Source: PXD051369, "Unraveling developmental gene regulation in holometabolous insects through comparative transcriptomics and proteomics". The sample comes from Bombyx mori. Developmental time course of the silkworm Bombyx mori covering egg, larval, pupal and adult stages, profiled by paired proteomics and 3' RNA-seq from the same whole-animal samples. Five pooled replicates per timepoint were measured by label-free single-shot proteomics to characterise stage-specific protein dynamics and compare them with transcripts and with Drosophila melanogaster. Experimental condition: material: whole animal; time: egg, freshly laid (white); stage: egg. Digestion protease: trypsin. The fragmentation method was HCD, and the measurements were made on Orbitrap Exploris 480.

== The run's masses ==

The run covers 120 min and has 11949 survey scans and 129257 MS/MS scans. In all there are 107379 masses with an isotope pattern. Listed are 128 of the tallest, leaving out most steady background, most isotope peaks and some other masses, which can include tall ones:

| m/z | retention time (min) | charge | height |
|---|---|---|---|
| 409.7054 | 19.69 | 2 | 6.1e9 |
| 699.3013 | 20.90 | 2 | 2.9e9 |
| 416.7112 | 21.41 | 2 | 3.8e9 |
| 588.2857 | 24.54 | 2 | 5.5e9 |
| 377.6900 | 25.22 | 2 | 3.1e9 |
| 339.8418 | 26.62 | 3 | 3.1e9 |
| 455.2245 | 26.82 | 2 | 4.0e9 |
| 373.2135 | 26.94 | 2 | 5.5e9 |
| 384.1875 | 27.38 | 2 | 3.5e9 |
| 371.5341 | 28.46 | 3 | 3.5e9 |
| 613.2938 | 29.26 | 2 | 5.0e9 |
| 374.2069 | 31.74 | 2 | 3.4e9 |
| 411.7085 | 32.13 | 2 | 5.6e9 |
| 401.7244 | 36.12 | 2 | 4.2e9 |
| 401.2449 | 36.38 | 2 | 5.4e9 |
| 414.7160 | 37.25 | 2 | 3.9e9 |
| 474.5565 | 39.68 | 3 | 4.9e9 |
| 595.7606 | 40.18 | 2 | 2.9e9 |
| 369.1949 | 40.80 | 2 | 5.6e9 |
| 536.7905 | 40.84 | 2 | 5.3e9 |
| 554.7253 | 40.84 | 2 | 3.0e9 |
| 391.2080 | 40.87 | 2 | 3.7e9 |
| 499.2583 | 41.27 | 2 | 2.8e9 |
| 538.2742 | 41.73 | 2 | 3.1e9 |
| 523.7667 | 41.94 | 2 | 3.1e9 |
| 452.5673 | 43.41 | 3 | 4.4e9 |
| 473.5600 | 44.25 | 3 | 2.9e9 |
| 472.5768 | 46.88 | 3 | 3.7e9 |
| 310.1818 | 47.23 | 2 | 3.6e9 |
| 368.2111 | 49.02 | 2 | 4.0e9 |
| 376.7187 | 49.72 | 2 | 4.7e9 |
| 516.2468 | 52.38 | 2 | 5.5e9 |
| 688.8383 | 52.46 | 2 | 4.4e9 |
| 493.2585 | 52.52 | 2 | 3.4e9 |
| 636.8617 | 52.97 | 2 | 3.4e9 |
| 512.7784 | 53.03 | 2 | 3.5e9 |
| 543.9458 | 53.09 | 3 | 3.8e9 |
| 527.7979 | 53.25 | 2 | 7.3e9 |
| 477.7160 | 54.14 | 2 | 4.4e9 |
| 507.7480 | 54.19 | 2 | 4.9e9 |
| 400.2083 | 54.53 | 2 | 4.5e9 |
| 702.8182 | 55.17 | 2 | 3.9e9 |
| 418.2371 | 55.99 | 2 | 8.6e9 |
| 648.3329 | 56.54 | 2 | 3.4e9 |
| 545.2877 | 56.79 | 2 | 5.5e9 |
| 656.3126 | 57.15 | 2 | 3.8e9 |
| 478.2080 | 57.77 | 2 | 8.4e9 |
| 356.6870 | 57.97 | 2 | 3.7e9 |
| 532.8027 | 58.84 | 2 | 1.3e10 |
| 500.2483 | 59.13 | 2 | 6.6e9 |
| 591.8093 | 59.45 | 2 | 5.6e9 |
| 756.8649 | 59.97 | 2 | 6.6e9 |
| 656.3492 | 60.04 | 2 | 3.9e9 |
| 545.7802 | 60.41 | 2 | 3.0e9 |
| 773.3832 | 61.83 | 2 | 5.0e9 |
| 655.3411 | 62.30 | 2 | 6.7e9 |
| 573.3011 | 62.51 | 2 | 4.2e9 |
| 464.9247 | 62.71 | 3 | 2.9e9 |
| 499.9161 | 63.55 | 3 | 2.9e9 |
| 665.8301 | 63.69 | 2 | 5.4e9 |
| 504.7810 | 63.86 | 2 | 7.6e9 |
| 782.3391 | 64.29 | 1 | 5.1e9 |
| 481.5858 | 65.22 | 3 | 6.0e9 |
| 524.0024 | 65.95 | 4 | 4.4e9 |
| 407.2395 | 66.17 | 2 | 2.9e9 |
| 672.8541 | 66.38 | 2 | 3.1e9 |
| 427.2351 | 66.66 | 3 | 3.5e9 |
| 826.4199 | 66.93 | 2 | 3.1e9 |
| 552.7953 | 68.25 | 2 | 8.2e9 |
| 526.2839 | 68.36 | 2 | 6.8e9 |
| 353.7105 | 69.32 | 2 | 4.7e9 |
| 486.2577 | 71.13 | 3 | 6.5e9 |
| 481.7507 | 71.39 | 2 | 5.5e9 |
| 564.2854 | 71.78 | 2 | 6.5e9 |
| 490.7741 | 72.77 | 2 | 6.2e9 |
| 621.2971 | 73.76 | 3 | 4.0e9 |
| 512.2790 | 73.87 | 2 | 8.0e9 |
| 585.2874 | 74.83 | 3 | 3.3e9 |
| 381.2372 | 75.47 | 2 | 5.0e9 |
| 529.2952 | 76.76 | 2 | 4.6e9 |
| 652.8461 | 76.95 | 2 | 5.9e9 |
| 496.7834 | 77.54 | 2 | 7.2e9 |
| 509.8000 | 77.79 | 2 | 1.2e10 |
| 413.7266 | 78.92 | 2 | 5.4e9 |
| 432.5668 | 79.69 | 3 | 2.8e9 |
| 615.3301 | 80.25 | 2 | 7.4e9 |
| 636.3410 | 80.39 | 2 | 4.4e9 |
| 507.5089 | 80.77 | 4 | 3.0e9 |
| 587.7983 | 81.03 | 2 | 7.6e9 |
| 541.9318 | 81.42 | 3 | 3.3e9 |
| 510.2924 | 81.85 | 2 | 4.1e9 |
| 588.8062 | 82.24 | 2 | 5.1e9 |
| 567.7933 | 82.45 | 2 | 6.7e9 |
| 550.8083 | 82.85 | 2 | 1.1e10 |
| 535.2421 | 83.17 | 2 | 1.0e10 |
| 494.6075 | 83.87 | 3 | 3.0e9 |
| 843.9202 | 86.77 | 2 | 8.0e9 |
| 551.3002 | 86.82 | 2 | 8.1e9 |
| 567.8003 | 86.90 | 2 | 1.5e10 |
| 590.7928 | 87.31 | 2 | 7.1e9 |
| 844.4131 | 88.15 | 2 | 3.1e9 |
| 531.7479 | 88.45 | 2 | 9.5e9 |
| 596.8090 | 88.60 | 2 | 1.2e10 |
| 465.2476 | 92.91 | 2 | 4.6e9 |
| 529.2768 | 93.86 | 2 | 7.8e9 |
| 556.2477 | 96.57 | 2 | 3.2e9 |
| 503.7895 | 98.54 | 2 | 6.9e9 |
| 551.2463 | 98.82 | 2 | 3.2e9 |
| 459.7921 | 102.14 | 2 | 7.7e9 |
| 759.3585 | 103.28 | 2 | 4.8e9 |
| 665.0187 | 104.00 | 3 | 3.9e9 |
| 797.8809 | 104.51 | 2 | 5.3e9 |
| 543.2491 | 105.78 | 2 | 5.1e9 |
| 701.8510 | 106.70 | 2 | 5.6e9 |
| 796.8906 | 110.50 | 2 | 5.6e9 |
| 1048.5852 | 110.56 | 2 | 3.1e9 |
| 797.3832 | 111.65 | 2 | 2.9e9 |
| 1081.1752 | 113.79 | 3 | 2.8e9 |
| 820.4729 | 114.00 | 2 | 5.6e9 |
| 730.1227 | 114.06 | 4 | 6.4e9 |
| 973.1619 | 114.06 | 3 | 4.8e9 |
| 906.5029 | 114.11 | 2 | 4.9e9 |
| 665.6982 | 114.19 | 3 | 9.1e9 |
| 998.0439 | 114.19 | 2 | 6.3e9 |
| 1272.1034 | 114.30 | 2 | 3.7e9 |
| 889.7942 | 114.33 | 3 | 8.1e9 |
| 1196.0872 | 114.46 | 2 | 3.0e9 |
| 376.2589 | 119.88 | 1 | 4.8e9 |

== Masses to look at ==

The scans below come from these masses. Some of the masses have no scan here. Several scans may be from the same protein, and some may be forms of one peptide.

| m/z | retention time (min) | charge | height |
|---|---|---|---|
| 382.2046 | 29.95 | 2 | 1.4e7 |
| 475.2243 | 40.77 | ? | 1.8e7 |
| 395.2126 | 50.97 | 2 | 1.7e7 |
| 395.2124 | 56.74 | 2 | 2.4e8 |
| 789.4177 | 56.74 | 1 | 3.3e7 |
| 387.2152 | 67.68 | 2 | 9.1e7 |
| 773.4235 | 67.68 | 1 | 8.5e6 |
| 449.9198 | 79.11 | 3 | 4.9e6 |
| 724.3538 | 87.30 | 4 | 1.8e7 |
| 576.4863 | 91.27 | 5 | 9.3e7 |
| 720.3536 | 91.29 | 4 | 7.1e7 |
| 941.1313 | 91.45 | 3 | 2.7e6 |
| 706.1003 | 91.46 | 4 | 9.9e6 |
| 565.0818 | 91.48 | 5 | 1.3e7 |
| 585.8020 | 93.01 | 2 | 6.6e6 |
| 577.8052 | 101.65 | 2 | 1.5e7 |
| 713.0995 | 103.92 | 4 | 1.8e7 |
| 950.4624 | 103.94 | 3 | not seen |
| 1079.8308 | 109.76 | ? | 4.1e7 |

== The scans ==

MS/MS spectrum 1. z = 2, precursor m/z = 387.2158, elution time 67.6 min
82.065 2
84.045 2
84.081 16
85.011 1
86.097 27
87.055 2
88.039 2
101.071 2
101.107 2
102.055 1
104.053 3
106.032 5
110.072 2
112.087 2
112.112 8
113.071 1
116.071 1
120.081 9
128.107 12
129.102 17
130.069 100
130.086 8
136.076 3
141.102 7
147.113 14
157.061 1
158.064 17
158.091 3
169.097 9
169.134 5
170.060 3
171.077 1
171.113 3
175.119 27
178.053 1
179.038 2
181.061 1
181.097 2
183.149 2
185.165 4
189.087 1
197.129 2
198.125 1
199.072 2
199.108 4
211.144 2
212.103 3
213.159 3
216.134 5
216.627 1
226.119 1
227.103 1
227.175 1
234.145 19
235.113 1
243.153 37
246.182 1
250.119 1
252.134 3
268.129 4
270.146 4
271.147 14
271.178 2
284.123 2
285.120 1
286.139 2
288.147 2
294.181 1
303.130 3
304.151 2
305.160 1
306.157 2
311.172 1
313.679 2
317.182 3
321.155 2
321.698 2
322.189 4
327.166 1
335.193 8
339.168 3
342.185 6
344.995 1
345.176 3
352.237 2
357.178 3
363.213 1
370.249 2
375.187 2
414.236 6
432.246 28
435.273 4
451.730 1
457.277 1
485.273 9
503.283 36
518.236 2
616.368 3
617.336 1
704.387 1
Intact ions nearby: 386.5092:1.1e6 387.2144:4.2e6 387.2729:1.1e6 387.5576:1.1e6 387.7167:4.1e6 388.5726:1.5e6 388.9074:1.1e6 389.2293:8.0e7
Best match: (+26)-MIAPTSK
Reliability: highly likely
Protein: Egg-specific protein (693022, Q17219)
Peaks accounted for:
mz,ion
130.069,a1
243.153,a2
503.283,y5
432.246,y4
86.097,L/I immonium
234.145,y2
129.102,y1-H2O
158.064,b1
84.081,K-NH3 immonium
271.147,b2
147.113,y1
169.097,int(AP)
485.273,y5-H2O
130.086,y1-NH3
335.193,y3
141.102,int(AP-CO)
342.185,b3
414.236,y4-H2O
216.134,y2-H2O
199.108,int(PT)
270.146,int(APT)
268.129,int(PTS-H2O)
616.368,y6
252.134,int(APT-H2O)
104.053,M immonium
171.113,int(PT-CO)
317.182,y3-H2O
357.178,int(APTS)
286.139,int(PTS)
181.097,int(PT-H2O)
101.107,K immonium
171.077,int(TS-H2O)
189.087,int(TS)
216.627,y4^2+

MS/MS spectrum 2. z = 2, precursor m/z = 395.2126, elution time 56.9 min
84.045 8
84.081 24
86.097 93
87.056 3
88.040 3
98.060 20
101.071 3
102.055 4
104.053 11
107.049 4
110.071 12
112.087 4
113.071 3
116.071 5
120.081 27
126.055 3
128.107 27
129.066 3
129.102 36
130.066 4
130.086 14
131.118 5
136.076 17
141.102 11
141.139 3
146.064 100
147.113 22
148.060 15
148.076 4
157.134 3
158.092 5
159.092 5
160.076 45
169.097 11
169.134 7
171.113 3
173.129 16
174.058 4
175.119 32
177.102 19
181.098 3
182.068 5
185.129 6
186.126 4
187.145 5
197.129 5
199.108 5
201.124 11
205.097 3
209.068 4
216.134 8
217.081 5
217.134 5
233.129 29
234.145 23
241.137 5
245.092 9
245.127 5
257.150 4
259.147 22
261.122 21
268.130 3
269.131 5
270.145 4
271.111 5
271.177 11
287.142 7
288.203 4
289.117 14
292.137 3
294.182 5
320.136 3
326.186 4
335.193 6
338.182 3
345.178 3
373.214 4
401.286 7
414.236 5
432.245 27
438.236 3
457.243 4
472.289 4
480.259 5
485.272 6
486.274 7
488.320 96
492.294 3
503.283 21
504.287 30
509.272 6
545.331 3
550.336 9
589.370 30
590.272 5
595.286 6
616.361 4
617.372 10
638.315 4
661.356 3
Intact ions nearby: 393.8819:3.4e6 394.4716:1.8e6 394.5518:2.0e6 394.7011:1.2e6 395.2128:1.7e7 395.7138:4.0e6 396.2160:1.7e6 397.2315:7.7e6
Relative to scan 1, this peptide measures about 15.99 Da heavier. Recurring here: that scan's y1, y2, y3, y4, y5 and y6. Shifted by that mass: that scan's b1 to 174.058, b2 to 287.142.
Best match: (+26)-M(ox)IAPTSK
Reliability: highly likely
Protein: Egg-specific protein (693022, Q17219)
Peaks accounted for:
mz,ion
146.064,a1
86.097,L/I immonium
129.102,y1-H2O
432.245,y4
84.081,K-NH3 immonium
234.145,y2
259.147,a2
147.113,y1
503.283,y5
130.086,y1-NH3
104.053,M immonium
216.134,y2-H2O
287.142,b2
335.193,y3
485.272,y5-H2O
414.236,y4-H2O
294.182,b3-CH4SO
269.131,b2-H2O
270.145,int(APT)
174.058,b1
616.361,y6

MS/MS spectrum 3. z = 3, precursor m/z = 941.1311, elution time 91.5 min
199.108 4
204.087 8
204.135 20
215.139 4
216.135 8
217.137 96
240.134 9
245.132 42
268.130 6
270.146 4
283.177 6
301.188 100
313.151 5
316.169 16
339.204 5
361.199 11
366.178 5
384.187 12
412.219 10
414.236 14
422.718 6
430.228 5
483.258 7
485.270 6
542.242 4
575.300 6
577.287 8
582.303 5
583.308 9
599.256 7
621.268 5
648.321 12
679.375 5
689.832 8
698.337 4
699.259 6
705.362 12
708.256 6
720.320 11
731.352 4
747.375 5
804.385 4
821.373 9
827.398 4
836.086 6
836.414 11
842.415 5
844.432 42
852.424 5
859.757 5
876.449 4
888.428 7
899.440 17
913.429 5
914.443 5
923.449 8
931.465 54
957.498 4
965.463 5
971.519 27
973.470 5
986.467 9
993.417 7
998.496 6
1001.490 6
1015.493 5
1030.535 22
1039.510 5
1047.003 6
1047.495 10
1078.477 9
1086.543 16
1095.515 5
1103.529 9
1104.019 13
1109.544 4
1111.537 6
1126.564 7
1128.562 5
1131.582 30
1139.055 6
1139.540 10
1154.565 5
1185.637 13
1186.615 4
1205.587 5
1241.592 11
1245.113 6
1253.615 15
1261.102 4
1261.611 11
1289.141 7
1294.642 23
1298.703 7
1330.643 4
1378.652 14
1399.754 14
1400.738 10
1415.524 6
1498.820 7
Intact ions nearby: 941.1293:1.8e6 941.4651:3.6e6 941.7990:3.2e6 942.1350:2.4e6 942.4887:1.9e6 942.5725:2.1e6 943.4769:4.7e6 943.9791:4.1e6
Best match: MIAPTSKFYQYIHDQVGHGAFEPGK
Reliability: almost certain
Protein: Egg-specific protein (693022, Q17219)
Peaks accounted for:
mz,ion
301.188,y3
217.137,a2
245.132,b2
204.135,y2
899.440,y9
316.169,b3
1253.615,y22^2+
1378.652,y13
414.236,int(PTSK)
705.362,y7
1261.611,b22^2+ iso1
1241.592,y12
412.219,y4-H2O
216.135,int(SK)
689.832,y13^2+
1126.564,y11
1289.141,y23^2+
998.496,y10
575.300,b10-H2O^2+
283.177,y3-H2O
1047.003,y18^2+
1245.113,y22-NH3^2+
1154.565,y20^2+
430.228,y4
842.415,y8
859.757,y23^3+
366.178,int(IHD)
973.470,y17^2+
1109.544,y11-NH3
199.108,int(PT)
270.146,int(APT)
1261.102,b22^2+
1330.643,b11
Looks chimeric with: GSPAAVTLVDPNTNIDLGK/2 at m/z 941.50, with b4 313.151, b5 384.187, b6 483.258, y9 971.519, y10 1086.543, y12 1298.703, y13 1399.754, y14 1498.820

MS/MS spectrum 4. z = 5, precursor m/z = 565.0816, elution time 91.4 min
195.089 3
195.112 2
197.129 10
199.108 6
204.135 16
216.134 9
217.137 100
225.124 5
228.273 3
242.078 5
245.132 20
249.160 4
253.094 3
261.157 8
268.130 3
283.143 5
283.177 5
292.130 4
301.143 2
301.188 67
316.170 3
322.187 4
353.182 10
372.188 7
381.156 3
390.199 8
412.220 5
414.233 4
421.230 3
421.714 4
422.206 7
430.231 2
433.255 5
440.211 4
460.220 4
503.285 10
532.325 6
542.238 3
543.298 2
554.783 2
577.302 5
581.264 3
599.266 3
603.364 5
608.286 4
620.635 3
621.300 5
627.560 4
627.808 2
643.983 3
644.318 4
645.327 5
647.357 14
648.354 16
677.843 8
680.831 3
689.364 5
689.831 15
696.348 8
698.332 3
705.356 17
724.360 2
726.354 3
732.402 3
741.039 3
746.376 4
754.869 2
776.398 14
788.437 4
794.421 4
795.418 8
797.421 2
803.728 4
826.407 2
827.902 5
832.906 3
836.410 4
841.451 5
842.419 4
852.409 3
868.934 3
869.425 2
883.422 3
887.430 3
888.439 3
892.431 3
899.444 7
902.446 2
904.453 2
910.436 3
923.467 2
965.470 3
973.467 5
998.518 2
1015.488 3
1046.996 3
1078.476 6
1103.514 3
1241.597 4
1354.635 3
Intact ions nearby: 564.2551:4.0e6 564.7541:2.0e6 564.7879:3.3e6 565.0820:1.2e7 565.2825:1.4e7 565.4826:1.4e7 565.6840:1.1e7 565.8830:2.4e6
Same neutral mass as scan 3, at another charge and at about the same time. The peaks in common include that scan's y7, y8, y9, y10, y12, y13^2+, y17^2+ and y18^2+.
Best match: MIAPTSKFYQYIHDQVGHGAFEPGK
Reliability: almost certain
Protein: Egg-specific protein (693022, Q17219)
Peaks accounted for:
mz,ion
217.137,a2
301.188,y3
245.132,b2
705.356,y7
204.135,y2
689.831,y13^2+
353.182,y7^2+
216.134,int(SK)
899.444,y9
199.108,int(PT)
577.302,y5
412.220,y4-H2O
973.467,y17^2+
621.300,y12^2+
283.177,y3-H2O
827.902,y15^2+
460.220,y13^3+
803.728,y21^3+
292.130,int(YQ)
421.714,y8^2+
1241.597,y12
746.376,y14^2+
414.233,int(PTSK)
842.419,y8
680.831,y13-H2O^2+
892.431,b24^3+
883.422,y16-NH3^2+
253.094,int(HD)
1046.996,y18^2+
381.156,int(HDQ)
195.089,int(GH)
316.170,b3
741.039,y19^3+
698.332,y18^3+
430.231,y4
554.783,y11-H2O^2+
998.518,y10

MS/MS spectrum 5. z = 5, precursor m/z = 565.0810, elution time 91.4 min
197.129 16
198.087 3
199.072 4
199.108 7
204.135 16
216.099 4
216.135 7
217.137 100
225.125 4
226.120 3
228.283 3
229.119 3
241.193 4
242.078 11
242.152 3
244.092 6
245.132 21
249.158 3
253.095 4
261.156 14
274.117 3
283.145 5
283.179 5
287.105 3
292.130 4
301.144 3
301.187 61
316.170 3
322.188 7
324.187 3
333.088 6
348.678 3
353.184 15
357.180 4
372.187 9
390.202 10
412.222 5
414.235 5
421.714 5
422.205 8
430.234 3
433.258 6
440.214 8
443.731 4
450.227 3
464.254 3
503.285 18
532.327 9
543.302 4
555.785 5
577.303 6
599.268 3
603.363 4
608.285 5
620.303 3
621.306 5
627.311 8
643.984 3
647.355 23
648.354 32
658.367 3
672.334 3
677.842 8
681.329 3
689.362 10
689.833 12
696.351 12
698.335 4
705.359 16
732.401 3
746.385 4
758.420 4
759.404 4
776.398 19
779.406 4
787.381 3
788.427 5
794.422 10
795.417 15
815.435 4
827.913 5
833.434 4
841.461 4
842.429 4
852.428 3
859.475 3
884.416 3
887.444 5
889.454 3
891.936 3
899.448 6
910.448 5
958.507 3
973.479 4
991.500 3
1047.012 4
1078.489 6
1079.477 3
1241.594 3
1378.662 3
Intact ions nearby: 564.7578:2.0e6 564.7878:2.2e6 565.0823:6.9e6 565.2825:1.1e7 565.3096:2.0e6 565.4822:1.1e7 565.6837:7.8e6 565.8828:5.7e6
Same neutral mass as scan 3, at another charge and at about the same time. Shared peaks include scan 3's y7, y8, y9, y12, y13, y13^2+, y17^2+ and y18^2+.
Best match: MIAPTSKFYQYIHDQVGHGAFEPGK
Reliability: almost certain
Protein: Egg-specific protein (693022, Q17219)
Peaks accounted for:
mz,ion
217.137,a2
301.187,y3
245.132,b2
705.359,y7
204.135,y2
353.184,y7^2+
689.833,y13^2+
199.108,int(PT)
216.135,int(SK)
899.448,y9
244.092,int(DQ)
577.303,y5
827.913,y15^2+
621.306,y12^2+
414.235,int(PTSK)
412.222,y4-H2O
283.179,y3-H2O
421.714,y8^2+
746.385,y14^2+
357.180,int(APTS)
842.429,y8
1047.012,y18^2+
973.479,y17^2+
253.095,int(HD)
292.130,int(YQ)
698.335,y18^3+
216.099,int(DQ-CO)
450.227,y9^2+
1241.594,y12
430.234,y4
681.329,y13-NH3^2+
1378.662,y13
891.936,y16^2+
464.254,int(TSKF)
316.170,b3

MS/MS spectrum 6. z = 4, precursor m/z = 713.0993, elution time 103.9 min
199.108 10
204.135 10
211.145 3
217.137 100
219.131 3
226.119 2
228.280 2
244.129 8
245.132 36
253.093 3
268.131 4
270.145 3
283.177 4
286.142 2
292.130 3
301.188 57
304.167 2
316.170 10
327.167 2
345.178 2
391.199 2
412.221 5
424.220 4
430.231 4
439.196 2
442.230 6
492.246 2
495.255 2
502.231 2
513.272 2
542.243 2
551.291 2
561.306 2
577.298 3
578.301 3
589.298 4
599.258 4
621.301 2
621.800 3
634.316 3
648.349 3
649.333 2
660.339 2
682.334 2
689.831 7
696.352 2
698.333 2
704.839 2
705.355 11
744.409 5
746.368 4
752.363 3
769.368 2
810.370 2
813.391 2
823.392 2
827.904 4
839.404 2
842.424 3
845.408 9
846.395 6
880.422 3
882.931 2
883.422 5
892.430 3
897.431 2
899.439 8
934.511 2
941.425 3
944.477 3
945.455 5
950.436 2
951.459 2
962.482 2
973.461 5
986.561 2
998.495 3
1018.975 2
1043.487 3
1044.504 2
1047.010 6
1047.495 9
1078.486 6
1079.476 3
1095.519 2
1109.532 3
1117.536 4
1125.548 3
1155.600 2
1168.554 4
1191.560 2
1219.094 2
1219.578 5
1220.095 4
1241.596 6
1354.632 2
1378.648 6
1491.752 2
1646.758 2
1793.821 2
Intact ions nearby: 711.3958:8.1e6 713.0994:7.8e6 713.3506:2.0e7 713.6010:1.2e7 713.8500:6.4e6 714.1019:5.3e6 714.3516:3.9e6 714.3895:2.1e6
Compared with scan 4, this peptide measures about 28.00 Da heavier. The peaks in common include that scan's y12, y12^2+, y13^2+, y14^2+, y15^2+, y17^2+, y18^2+ and y18^3+.
Best match: MIAPTSK(fo)FYQYIHDQVGHGAFEPGK
Reliability: more likely than not
Alternatives: MIAPTS(fo)KFYQYIHDQVGHGAFEPGK [less likely]
The fragments leave the site open.
Protein: Egg-specific protein (693022, Q17219)
Peaks accounted for (best match):
mz,ion
217.137,a2
301.188,y3
245.132,b2
705.355,y7
199.108,int(PT)
204.135,y2
316.170,b3
845.408,y22^3+
899.439,y9
244.129,int(SK(fo))
689.831,y13^2+
442.230,int(PTSK(fo))
1378.648,y13
1047.010,y18^2+
1241.596,y12
973.461,y17^2+
412.221,y4-H2O
883.422,y16-NH3^2+
746.368,y14^2+
283.177,y3-H2O
827.904,y15^2+
1168.554,y20^2+
589.298,b10-H2O^2+
430.231,y4
268.131,int(PTS-H2O)
292.130,int(YQ)
998.495,y10
842.424,y8
253.093,int(HD)
752.363,int(PTSK(fo)FY)
1109.532,y11-NH3
621.800,y12^2+ iso1
577.298,y5
270.145,int(APT)
391.199,int(SK(fo)F)
345.178,int(TSK(fo))
882.931,y16-H2O^2+
621.301,y12^2+
327.167,int(TSK(fo)-H2O)
1219.094,y21^2+
492.246,int(TSK(fo)F)
698.333,y18^3+
1491.752,y14
304.167,int(K(fo)F)
226.119,int(SK(fo)-H2O)
439.196,int(FYQ)
286.142,int(PTS)

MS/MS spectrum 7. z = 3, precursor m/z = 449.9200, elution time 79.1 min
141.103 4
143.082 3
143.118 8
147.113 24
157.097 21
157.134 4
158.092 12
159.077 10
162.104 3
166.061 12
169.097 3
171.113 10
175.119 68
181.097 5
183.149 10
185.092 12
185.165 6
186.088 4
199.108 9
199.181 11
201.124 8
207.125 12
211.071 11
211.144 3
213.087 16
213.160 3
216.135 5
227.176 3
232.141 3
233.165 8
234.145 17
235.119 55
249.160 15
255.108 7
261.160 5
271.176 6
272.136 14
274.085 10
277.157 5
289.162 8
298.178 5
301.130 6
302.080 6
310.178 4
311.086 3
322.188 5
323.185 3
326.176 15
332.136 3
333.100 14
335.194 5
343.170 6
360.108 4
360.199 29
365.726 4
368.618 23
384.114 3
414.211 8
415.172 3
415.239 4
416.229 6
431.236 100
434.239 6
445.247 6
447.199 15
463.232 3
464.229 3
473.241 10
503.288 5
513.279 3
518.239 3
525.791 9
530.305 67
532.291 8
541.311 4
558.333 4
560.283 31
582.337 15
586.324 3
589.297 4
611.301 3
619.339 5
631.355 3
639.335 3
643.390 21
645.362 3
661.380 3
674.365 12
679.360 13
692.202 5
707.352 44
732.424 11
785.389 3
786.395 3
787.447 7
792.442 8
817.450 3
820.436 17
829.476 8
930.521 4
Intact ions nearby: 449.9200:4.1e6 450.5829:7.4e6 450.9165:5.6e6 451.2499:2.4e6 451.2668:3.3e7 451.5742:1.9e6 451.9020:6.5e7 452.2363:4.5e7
Compared with scan 1, the neutral mass is about 574.32 Da heavier. Shared peaks include that scan's y1, y2, y3 and y5.
Best match: SPLFRMIAPTSK
Reliability: more likely than not
Protein: Egg-specific protein (693022, Q17219), if the peptide is right
Peaks accounted for:
mz,ion
147.113,y1
157.097,a2
234.145,y2
582.337,y10^2+
185.092,b2
525.791,y9^2+
445.247,b4
216.135,y2-H2O
335.194,y3
503.288,y5
298.178,b3

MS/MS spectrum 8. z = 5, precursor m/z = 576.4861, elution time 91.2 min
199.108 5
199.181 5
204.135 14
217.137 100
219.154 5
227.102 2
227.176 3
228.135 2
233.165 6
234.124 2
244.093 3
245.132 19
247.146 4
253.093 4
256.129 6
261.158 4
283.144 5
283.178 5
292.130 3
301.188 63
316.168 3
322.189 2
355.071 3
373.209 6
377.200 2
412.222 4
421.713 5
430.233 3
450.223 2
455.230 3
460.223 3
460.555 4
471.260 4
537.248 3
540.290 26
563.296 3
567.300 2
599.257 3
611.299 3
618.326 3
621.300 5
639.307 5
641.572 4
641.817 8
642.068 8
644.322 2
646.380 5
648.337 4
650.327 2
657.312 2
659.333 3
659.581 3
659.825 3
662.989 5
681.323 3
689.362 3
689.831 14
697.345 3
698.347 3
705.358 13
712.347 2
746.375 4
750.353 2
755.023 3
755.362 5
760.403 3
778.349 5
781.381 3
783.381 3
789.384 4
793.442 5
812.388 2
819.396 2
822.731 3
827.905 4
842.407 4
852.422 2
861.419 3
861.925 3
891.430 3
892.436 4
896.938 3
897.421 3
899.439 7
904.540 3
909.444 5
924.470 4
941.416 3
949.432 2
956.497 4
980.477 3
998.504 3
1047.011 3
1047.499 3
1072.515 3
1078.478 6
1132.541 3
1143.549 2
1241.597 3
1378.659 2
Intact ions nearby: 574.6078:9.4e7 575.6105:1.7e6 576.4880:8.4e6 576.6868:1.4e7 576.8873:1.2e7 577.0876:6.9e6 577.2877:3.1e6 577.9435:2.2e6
Against scan 4, the neutral mass is about 57.02 Da heavier. Shared peaks include scan 4's y10, y12, y12^2+, y13^2+, y13^3+, y14^2+, y15^2+ and y18^2+. Shifted by that mass, divided by the ion's charge: that scan's y21^3+ to 822.731.
Best match: MIAPTSK(cam)FYQYIHDQVGHGAFEPGK
Reliability: more likely than not
Protein: Egg-specific protein (693022, Q17219), if the peptide is right
Peaks accounted for:
mz,ion
217.137,a2
301.188,y3
245.132,b2
689.831,y13^2+
204.135,y2
705.358,y7
899.439,y9
421.713,y8^2+
199.108,int(PT)
621.300,y12^2+
283.178,y3-H2O
412.222,y4-H2O
827.905,y15^2+
746.375,y14^2+
842.407,y8
648.337,y6
471.260,int(PTSK(cam))
460.555,y13^3+ iso1
253.093,int(HD)
892.436,b23^3+
316.168,b3
1241.597,y12
618.326,int(PTSK(cam)F)
681.323,y13-NH3^2+
244.093,int(DQ)
998.504,y10
460.223,y13^3+
292.130,int(YQ)
1047.011,y18^2+
430.233,y4
822.731,y21^3+
227.102,int(EP)
450.223,y9^2+
228.135,int(QV)
1378.659,y13

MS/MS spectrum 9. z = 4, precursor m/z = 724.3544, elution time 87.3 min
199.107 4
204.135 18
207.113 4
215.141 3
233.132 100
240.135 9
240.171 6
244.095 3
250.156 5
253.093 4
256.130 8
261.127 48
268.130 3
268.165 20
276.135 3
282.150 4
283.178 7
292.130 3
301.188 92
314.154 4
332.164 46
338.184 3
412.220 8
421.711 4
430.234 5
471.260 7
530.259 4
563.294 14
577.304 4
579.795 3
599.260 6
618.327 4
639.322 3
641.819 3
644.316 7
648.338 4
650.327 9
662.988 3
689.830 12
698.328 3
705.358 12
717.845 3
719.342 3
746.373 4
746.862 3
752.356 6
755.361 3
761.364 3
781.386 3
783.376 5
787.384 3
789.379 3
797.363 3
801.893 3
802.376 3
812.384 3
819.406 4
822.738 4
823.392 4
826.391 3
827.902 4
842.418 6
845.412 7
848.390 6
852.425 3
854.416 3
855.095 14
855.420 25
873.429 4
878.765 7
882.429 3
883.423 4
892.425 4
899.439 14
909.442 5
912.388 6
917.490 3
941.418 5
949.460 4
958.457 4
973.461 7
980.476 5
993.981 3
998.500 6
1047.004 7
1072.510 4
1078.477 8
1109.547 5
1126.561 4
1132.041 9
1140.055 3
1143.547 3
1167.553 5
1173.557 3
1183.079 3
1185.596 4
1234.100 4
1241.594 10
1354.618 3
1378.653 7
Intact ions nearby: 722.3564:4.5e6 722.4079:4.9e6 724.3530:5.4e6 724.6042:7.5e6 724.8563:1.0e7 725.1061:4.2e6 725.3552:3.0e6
Relative to scan 4, the neutral mass is about 73.02 Da heavier. The peaks in common include that scan's y10, y12, y13^2+, y14^2+, y15^2+, y17^2+, y18^2+ and y18^3+.
Best match: M(ox)IAPTSK(cam)FYQYIHDQVGHGAFEPGK
Reliability: more likely than not
Protein: Egg-specific protein (693022, Q17219), if the peptide is right
Peaks accounted for:
mz,ion
233.132,a2
301.188,y3
261.127,b2
332.164,b3
268.165,b3-CH4SO
204.135,y2
855.095,y22^3+
899.439,y9
689.830,y13^2+
705.358,y7
1241.594,y12
412.220,y4-H2O
1047.004,y18^2+
878.765,y23^3+
1378.653,y13
283.178,y3-H2O
471.260,int(PTSK(cam))
973.461,y17^2+
998.500,y10
842.418,y8
1109.547,y11-NH3
430.234,y4
746.373,y14^2+
827.902,y15^2+
618.327,int(PTSK(cam)F)
883.423,y16-NH3^2+
199.107,int(PT)
314.154,b3-H2O
648.338,y6
253.093,int(HD)
1126.561,y11
421.711,y8^2+
577.304,y5
822.738,y21^3+
530.259,b5
1183.079,y20^2+
292.130,int(YQ)
781.386,int(PTSK(cam)FY)
244.095,int(DQ)
276.135,int(GAF)
698.328,y18^3+

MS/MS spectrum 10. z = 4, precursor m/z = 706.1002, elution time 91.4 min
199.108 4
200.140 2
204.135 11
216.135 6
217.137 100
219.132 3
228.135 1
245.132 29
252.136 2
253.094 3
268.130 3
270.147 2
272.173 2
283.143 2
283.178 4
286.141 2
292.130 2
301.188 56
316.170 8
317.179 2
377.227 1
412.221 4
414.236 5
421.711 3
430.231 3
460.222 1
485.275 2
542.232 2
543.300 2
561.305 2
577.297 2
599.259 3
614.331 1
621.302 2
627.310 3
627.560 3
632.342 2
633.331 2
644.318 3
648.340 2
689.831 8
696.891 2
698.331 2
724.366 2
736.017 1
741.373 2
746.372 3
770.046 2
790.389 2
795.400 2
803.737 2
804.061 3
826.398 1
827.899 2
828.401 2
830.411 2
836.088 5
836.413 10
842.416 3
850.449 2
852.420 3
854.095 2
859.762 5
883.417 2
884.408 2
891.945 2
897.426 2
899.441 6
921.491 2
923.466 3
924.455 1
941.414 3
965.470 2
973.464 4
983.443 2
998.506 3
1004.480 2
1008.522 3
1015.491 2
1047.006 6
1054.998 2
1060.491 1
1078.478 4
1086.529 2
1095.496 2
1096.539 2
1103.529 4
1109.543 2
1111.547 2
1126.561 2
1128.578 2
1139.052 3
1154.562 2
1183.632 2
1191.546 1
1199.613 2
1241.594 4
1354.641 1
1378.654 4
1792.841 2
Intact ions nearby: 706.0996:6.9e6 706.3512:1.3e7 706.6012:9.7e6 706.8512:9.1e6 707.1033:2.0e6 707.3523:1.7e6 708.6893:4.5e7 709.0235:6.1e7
Same neutral mass as scan 4, in a different charge state and at about the same time. Recurring here: that scan's y13^2+, y13^3+, y14^2+, y15^2+, y17^2+, y18^2+, y18^3+ and y21^3+.
Best match: MIAPTSKFYQYIHDQVGHGAFEPGK
Reliability: almost certain
Protein: Egg-specific protein (693022, Q17219)
Peaks accounted for:
mz,ion
217.137,a2
301.188,y3
245.132,b2
204.135,y2
689.831,y13^2+
316.170,b3
899.441,y9
216.135,int(SK)
1047.006,y18^2+
836.088,y22^3+
414.236,int(PTSK)
859.762,y23^3+
199.108,int(PT)
283.178,y3-H2O
412.221,y4-H2O
1241.594,y12
1378.654,y13
973.464,y17^2+
627.560,y22^4+ iso1
430.231,y4
842.416,y8
268.130,int(PTS-H2O)
627.310,y22^4+
998.506,y10
253.094,int(HD)
746.372,y14^2+
421.711,y8^2+
200.140,int(QV-CO)
648.340,y6
828.401,y15^2+ iso1
621.302,y12^2+
1154.562,y20^2+
292.130,int(YQ)
698.331,y18^3+
1126.561,y11
883.417,y16-NH3^2+
561.305,int(PTSKF)
577.297,y5
1109.543,y11-NH3
270.147,int(APT)
827.899,y15^2+
770.046,y20^3+
803.737,y21^3+
724.366,int(PTSKFY)
286.141,int(PTS)
252.136,int(APT-H2O)
228.135,int(QV)
460.222,y13^3+

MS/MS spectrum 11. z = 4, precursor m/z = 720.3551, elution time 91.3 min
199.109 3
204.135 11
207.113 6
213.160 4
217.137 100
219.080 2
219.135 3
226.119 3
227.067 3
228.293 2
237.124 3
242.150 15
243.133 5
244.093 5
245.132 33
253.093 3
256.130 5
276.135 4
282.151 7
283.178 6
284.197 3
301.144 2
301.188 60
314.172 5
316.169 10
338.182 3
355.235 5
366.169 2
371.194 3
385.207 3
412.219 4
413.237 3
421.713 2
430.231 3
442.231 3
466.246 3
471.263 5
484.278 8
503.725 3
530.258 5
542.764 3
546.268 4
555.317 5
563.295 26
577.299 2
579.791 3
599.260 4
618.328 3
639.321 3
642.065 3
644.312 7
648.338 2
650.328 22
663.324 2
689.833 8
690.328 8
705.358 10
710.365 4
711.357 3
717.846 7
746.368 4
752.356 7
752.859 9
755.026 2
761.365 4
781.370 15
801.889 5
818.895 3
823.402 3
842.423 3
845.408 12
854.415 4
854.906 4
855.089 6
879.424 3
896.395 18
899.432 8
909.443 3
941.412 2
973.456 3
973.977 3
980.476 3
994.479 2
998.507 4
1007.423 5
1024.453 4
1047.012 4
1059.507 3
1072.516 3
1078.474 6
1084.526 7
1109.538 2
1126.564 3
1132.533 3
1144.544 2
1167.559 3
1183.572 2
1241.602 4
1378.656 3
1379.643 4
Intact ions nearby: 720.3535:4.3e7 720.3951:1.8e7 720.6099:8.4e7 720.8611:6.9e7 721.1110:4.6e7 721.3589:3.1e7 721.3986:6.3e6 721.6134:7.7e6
Relative to scan 10, this peptide measures about 57.02 Da heavier. Recurring here: that scan's y10, y11, y12, y13, y13^2+, y14^2+, y17^2+ and y18^2+. Shifted by that mass, divided by the ion's charge: that scan's y22^3+ to 855.089.
Best match: MIAPTSK(cam)FYQYIHDQVGHGAFEPGK
Reliability: more likely than not
Protein: Egg-specific protein (693022, Q17219), if the peptide is right
Peaks accounted for:
mz,ion
217.137,a2
301.188,y3
245.132,b2
204.135,y2
316.169,b3
705.358,y7
899.432,y9
689.833,y13^2+
855.089,y22^3+
283.178,y3-H2O
244.093,int(DQ)
1241.602,y12
412.219,y4-H2O
1047.012,y18^2+
998.507,y10
746.368,y14^2+
276.135,int(GAF)
842.423,y8
1126.564,y11
818.895,y15-H2O^2+
430.231,y4
1378.656,y13
199.109,int(PT)
618.328,int(PTSK(cam)F)
253.093,int(HD)
973.456,y17^2+
421.713,y8^2+
577.299,y5
1109.538,y11-NH3
648.338,y6

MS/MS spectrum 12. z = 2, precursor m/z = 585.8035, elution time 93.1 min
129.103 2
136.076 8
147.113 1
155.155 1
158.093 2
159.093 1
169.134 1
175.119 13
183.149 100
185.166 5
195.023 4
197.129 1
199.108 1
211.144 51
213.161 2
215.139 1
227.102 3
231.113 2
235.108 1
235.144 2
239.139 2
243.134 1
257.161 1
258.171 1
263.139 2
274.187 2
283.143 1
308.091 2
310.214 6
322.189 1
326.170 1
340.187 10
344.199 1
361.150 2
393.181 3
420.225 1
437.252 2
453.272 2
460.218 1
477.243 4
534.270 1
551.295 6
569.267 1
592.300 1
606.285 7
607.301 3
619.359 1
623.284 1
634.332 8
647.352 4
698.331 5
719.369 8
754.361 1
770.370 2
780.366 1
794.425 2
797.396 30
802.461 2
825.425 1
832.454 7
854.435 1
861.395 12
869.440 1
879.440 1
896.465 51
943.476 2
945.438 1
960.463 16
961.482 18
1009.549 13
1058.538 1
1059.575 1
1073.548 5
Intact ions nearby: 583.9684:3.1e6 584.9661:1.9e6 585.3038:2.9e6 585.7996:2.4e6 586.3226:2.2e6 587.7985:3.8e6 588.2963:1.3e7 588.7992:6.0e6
Best match: PIVYM(ox)NYVR
Reliability: almost certain
Protein: Egg-specific protein (693022, Q17219)
Peaks accounted for:
mz,ion
183.149,a2
211.144,b2
896.465,y7-CH4SO
797.396,y6-CH4SO
960.463,y7
175.119,y1
1009.549,y8-CH4SO
861.395,y6
136.076,Y immonium
634.332,y5-CH4SO
310.214,b3
551.295,y4
698.331,y5
1073.548,y8
185.166,int(IV-CO)
235.144,int(VY-CO)
274.187,y2
158.093,y1-NH3
213.161,int(IV)
437.252,y3
263.139,int(VY)
534.270,y4-NH3
257.161,y2-NH3
420.225,y3-NH3

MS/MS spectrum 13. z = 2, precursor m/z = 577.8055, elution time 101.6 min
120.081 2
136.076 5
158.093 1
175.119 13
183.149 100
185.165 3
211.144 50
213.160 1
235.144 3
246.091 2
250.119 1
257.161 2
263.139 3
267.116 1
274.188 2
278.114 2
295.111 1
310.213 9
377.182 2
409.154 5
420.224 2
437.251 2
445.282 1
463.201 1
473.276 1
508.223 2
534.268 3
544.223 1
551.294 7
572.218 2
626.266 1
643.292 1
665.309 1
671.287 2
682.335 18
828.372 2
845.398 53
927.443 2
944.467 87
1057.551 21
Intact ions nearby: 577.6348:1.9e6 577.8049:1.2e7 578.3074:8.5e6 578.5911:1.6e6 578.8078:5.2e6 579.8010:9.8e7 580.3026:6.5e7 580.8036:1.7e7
Compared with scan 12, this peptide measures about 16.00 Da lighter. Shared peaks include that scan's b2, b3, y1, y2, y3 and y4. Moved by the same mass: that scan's y5 to 682.335, y6 to 845.398, y7 to 944.467, y8 to 1057.551.
Best match: PIVYMNYVR
Reliability: almost certain
Protein: Egg-specific protein (693022, Q17219)
Peaks accounted for:
mz,ion
183.149,a2
944.467,y7
845.398,y6
211.144,b2
1057.551,y8
682.335,y5
175.119,y1
310.213,b3
551.294,y4
409.154,int(YMN)
136.076,Y immonium
235.144,int(VY-CO)
263.139,int(VY)
534.268,y4-NH3
185.165,int(IV-CO)
257.161,y2-NH3
927.443,y7-NH3
420.224,y3-NH3
437.251,y3
828.372,y6-NH3
508.223,int(VYMN)
246.091,int(MN)
278.114,int(NY)
274.188,y2
572.218,int(YMNY)
377.182,int(NYV)
213.160,int(IV)
158.093,y1-NH3
665.309,y5-NH3
473.276,b4
250.119,int(NY-CO)
295.111,int(YM)
267.116,int(YM-CO)
445.282,a4

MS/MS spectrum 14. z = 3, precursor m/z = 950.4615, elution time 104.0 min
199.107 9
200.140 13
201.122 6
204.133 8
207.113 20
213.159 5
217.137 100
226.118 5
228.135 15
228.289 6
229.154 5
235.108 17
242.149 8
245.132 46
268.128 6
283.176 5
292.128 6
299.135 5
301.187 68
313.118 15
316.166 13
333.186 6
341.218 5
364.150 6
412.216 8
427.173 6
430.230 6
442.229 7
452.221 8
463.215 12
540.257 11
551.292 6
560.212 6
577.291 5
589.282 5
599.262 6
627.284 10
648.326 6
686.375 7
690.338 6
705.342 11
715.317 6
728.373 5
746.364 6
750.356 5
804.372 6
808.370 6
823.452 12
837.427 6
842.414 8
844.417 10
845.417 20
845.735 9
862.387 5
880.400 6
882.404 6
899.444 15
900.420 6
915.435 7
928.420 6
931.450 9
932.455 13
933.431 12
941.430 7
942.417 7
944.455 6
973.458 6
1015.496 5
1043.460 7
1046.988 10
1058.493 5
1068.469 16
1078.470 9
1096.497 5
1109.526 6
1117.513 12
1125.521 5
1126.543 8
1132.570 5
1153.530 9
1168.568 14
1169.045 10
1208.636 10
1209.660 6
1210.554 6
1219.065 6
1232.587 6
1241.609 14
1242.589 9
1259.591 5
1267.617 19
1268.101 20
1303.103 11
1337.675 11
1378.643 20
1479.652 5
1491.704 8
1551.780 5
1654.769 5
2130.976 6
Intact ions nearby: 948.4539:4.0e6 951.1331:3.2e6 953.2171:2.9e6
Against scan 10, this peptide measures about 27.99 Da heavier. Recurring here: that scan's y8, y9, y11, y12, y13, y14^2+, y17^2+ and y18^2+. Shifted by that mass, divided by the ion's charge: that scan's y20^2+ to 1168.568.
Best match: MIAPTSK(fo)FYQYIHDQVGHGAFEPGK
Reliability: highly likely
Protein: Egg-specific protein (693022, Q17219)
Peaks accounted for:
mz,ion
217.137,a2
301.187,y3
245.132,b2
1378.643,y13
1267.617,y22^2+
228.135,int(QV)
899.444,y9
1241.609,y12
1168.568,y20^2+
200.140,int(QV-CO)
316.166,b3
705.342,y7
1303.103,y23^2+
1046.988,y18^2+
199.107,int(PT)
412.216,y4-H2O
842.414,y8
1491.704,y14
1126.543,y11
204.133,y2
442.229,int(PTSK(fo))
1109.526,y11-NH3
1210.554,b21^2+
292.128,int(YQ)
973.458,y17^2+
430.230,y4
648.326,y6
944.455,precursor-H2O^3+
882.404,y9-NH3
1219.065,y21^2+
746.364,y14^2+
577.291,y5
589.282,b10-H2O^2+
283.176,y3-H2O
1654.769,y15

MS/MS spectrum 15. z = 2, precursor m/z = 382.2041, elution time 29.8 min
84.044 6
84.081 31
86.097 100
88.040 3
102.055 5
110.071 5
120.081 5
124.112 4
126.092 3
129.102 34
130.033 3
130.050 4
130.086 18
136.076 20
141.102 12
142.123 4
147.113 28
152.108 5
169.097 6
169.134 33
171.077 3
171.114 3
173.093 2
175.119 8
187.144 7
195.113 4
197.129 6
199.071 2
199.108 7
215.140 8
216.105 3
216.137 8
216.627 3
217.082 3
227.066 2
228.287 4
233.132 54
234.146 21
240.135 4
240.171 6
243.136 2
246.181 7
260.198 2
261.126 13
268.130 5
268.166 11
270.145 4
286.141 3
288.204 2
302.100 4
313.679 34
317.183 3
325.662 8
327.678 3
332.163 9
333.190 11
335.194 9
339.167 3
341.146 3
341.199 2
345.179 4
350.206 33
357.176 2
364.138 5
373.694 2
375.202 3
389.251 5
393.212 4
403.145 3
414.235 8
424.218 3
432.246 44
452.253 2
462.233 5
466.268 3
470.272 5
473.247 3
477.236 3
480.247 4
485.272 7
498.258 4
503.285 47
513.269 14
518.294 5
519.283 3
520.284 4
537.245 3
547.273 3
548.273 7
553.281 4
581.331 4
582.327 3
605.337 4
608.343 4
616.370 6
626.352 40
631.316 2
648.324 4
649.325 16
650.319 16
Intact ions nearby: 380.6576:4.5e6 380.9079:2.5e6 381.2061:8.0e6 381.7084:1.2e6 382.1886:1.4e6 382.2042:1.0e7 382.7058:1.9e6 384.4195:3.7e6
Compared with scan 2, the neutral mass is about 26.02 Da lighter. Shared peaks include scan 2's y1, y2, y3, y4, y5 and y6. Moved by the same mass: that scan's b2 to 261.126.
Best match: M(ox)IAPTSK
Reliability: almost certain
Protein: Egg-specific protein (693022, Q17219)
Peaks accounted for:
mz,ion
86.097,L/I immonium
233.132,a2
503.285,y5
432.246,y4
129.102,y1-H2O
350.206,precursor-CH4SO^2+
84.081,K-NH3 immonium
147.113,y1
234.146,y2
130.086,y1-NH3
261.126,b2
268.166,b3-CH4SO
335.194,y3
332.163,b3
414.235,y4-H2O
216.137,y2-H2O
485.272,y5-H2O
197.129,b2-CH4SO
616.370,y6
268.130,int(PTS-H2O)
270.145,int(APT)
286.141,int(PTS)
466.268,b5-CH4SO
317.183,y3-H2O
216.627,y4^2+
357.176,int(APTS)
373.694,precursor-NH3^2+

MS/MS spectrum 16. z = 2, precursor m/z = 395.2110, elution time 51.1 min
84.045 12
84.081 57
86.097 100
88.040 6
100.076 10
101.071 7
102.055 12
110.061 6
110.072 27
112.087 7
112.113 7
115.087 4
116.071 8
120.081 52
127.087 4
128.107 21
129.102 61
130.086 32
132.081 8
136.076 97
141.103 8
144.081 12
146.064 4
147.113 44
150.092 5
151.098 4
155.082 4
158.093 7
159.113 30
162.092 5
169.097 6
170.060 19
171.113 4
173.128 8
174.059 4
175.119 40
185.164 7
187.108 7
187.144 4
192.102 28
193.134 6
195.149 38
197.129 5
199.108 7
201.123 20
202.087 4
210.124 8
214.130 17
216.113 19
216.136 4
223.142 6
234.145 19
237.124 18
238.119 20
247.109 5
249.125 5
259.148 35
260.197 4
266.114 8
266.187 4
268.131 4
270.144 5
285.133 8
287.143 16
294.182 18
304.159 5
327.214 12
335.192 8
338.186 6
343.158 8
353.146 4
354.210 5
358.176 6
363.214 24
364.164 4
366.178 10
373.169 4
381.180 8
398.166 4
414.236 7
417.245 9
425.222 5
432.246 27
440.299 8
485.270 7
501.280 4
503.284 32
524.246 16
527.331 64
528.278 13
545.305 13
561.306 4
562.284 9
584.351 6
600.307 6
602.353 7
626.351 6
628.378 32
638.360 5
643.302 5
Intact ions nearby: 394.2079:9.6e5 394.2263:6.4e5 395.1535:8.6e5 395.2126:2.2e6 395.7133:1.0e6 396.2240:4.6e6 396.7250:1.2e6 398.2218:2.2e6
The same precursor as scan 2, but 6 min earlier. Shared peaks include scan 2's b1, b2, y1, y2, y3, y4 and y5.
Best match: (+26)-M(ox)IAPTSK
Reliability: highly likely
Protein: Egg-specific protein (693022, Q17219)
Peaks accounted for:
mz,ion
86.097,L/I immonium
129.102,y1-H2O
84.081,K-NH3 immonium
147.113,y1
259.148,a2
130.086,y1-NH3
503.284,y5
432.246,y4
363.214,precursor-CH4SO^2+
234.145,y2
294.182,b3-CH4SO
287.143,b2
335.192,y3
414.236,y4-H2O
485.270,y5-H2O
223.142,b2-CH4SO
270.144,int(APT)
146.064,a1
216.136,y2-H2O
174.059,b1

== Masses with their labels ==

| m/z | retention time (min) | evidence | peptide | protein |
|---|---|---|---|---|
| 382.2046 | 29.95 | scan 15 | M(ox)IAPTSK | Egg-specific protein (Q17219) |
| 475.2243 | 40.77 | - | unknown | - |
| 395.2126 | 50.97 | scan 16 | (+26)-M(ox)IAPTSK | Egg-specific protein (Q17219) |
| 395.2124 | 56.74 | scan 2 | (+26)-M(ox)IAPTSK | Egg-specific protein (Q17219) |
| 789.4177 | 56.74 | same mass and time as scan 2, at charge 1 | (+26)-M(ox)IAPTSK | Egg-specific protein (Q17219) |
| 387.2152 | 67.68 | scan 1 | (+26)-MIAPTSK | Egg-specific protein (Q17219) |
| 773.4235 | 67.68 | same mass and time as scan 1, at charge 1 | (+26)-MIAPTSK | Egg-specific protein (Q17219) |
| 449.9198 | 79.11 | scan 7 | SPLFRMIAPTSK (uncertain) | Egg-specific protein (Q17219), if the peptide is right |
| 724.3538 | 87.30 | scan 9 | M(ox)IAPTSK(cam)FYQYIHDQVGHGAFEPGK (uncertain) | Egg-specific protein (Q17219), if the peptide is right |
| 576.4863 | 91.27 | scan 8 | MIAPTSK(cam)FYQYIHDQVGHGAFEPGK (uncertain) | Egg-specific protein (Q17219), if the peptide is right |
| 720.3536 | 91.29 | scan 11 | MIAPTSK(cam)FYQYIHDQVGHGAFEPGK (uncertain) | Egg-specific protein (Q17219), if the peptide is right |
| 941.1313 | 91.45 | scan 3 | MIAPTSKFYQYIHDQVGHGAFEPGK | Egg-specific protein (Q17219) |
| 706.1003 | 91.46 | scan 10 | MIAPTSKFYQYIHDQVGHGAFEPGK | Egg-specific protein (Q17219) |
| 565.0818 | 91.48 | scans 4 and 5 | MIAPTSKFYQYIHDQVGHGAFEPGK | Egg-specific protein (Q17219) |
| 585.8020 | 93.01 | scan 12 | PIVYM(ox)NYVR | Egg-specific protein (Q17219) |
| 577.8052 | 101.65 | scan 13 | PIVYMNYVR | Egg-specific protein (Q17219) |
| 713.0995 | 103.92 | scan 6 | MIAPTSK(fo)FYQYIHDQVGHGAFEPGK (site uncertain) | Egg-specific protein (Q17219) |
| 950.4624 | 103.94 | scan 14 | MIAPTSK(fo)FYQYIHDQVGHGAFEPGK | Egg-specific protein (Q17219) |
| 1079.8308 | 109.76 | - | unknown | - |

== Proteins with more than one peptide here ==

- Scans 1, 2, 3, 4, 5, 6, 10, 12, 13, 14, 15 and 16: 3 peptides of Egg-specific protein (693022, Q17219). These scans cover residues 356-364 and 370-394 of its 559 residues. Scans 7, 8, 9 and 11 may belong here too.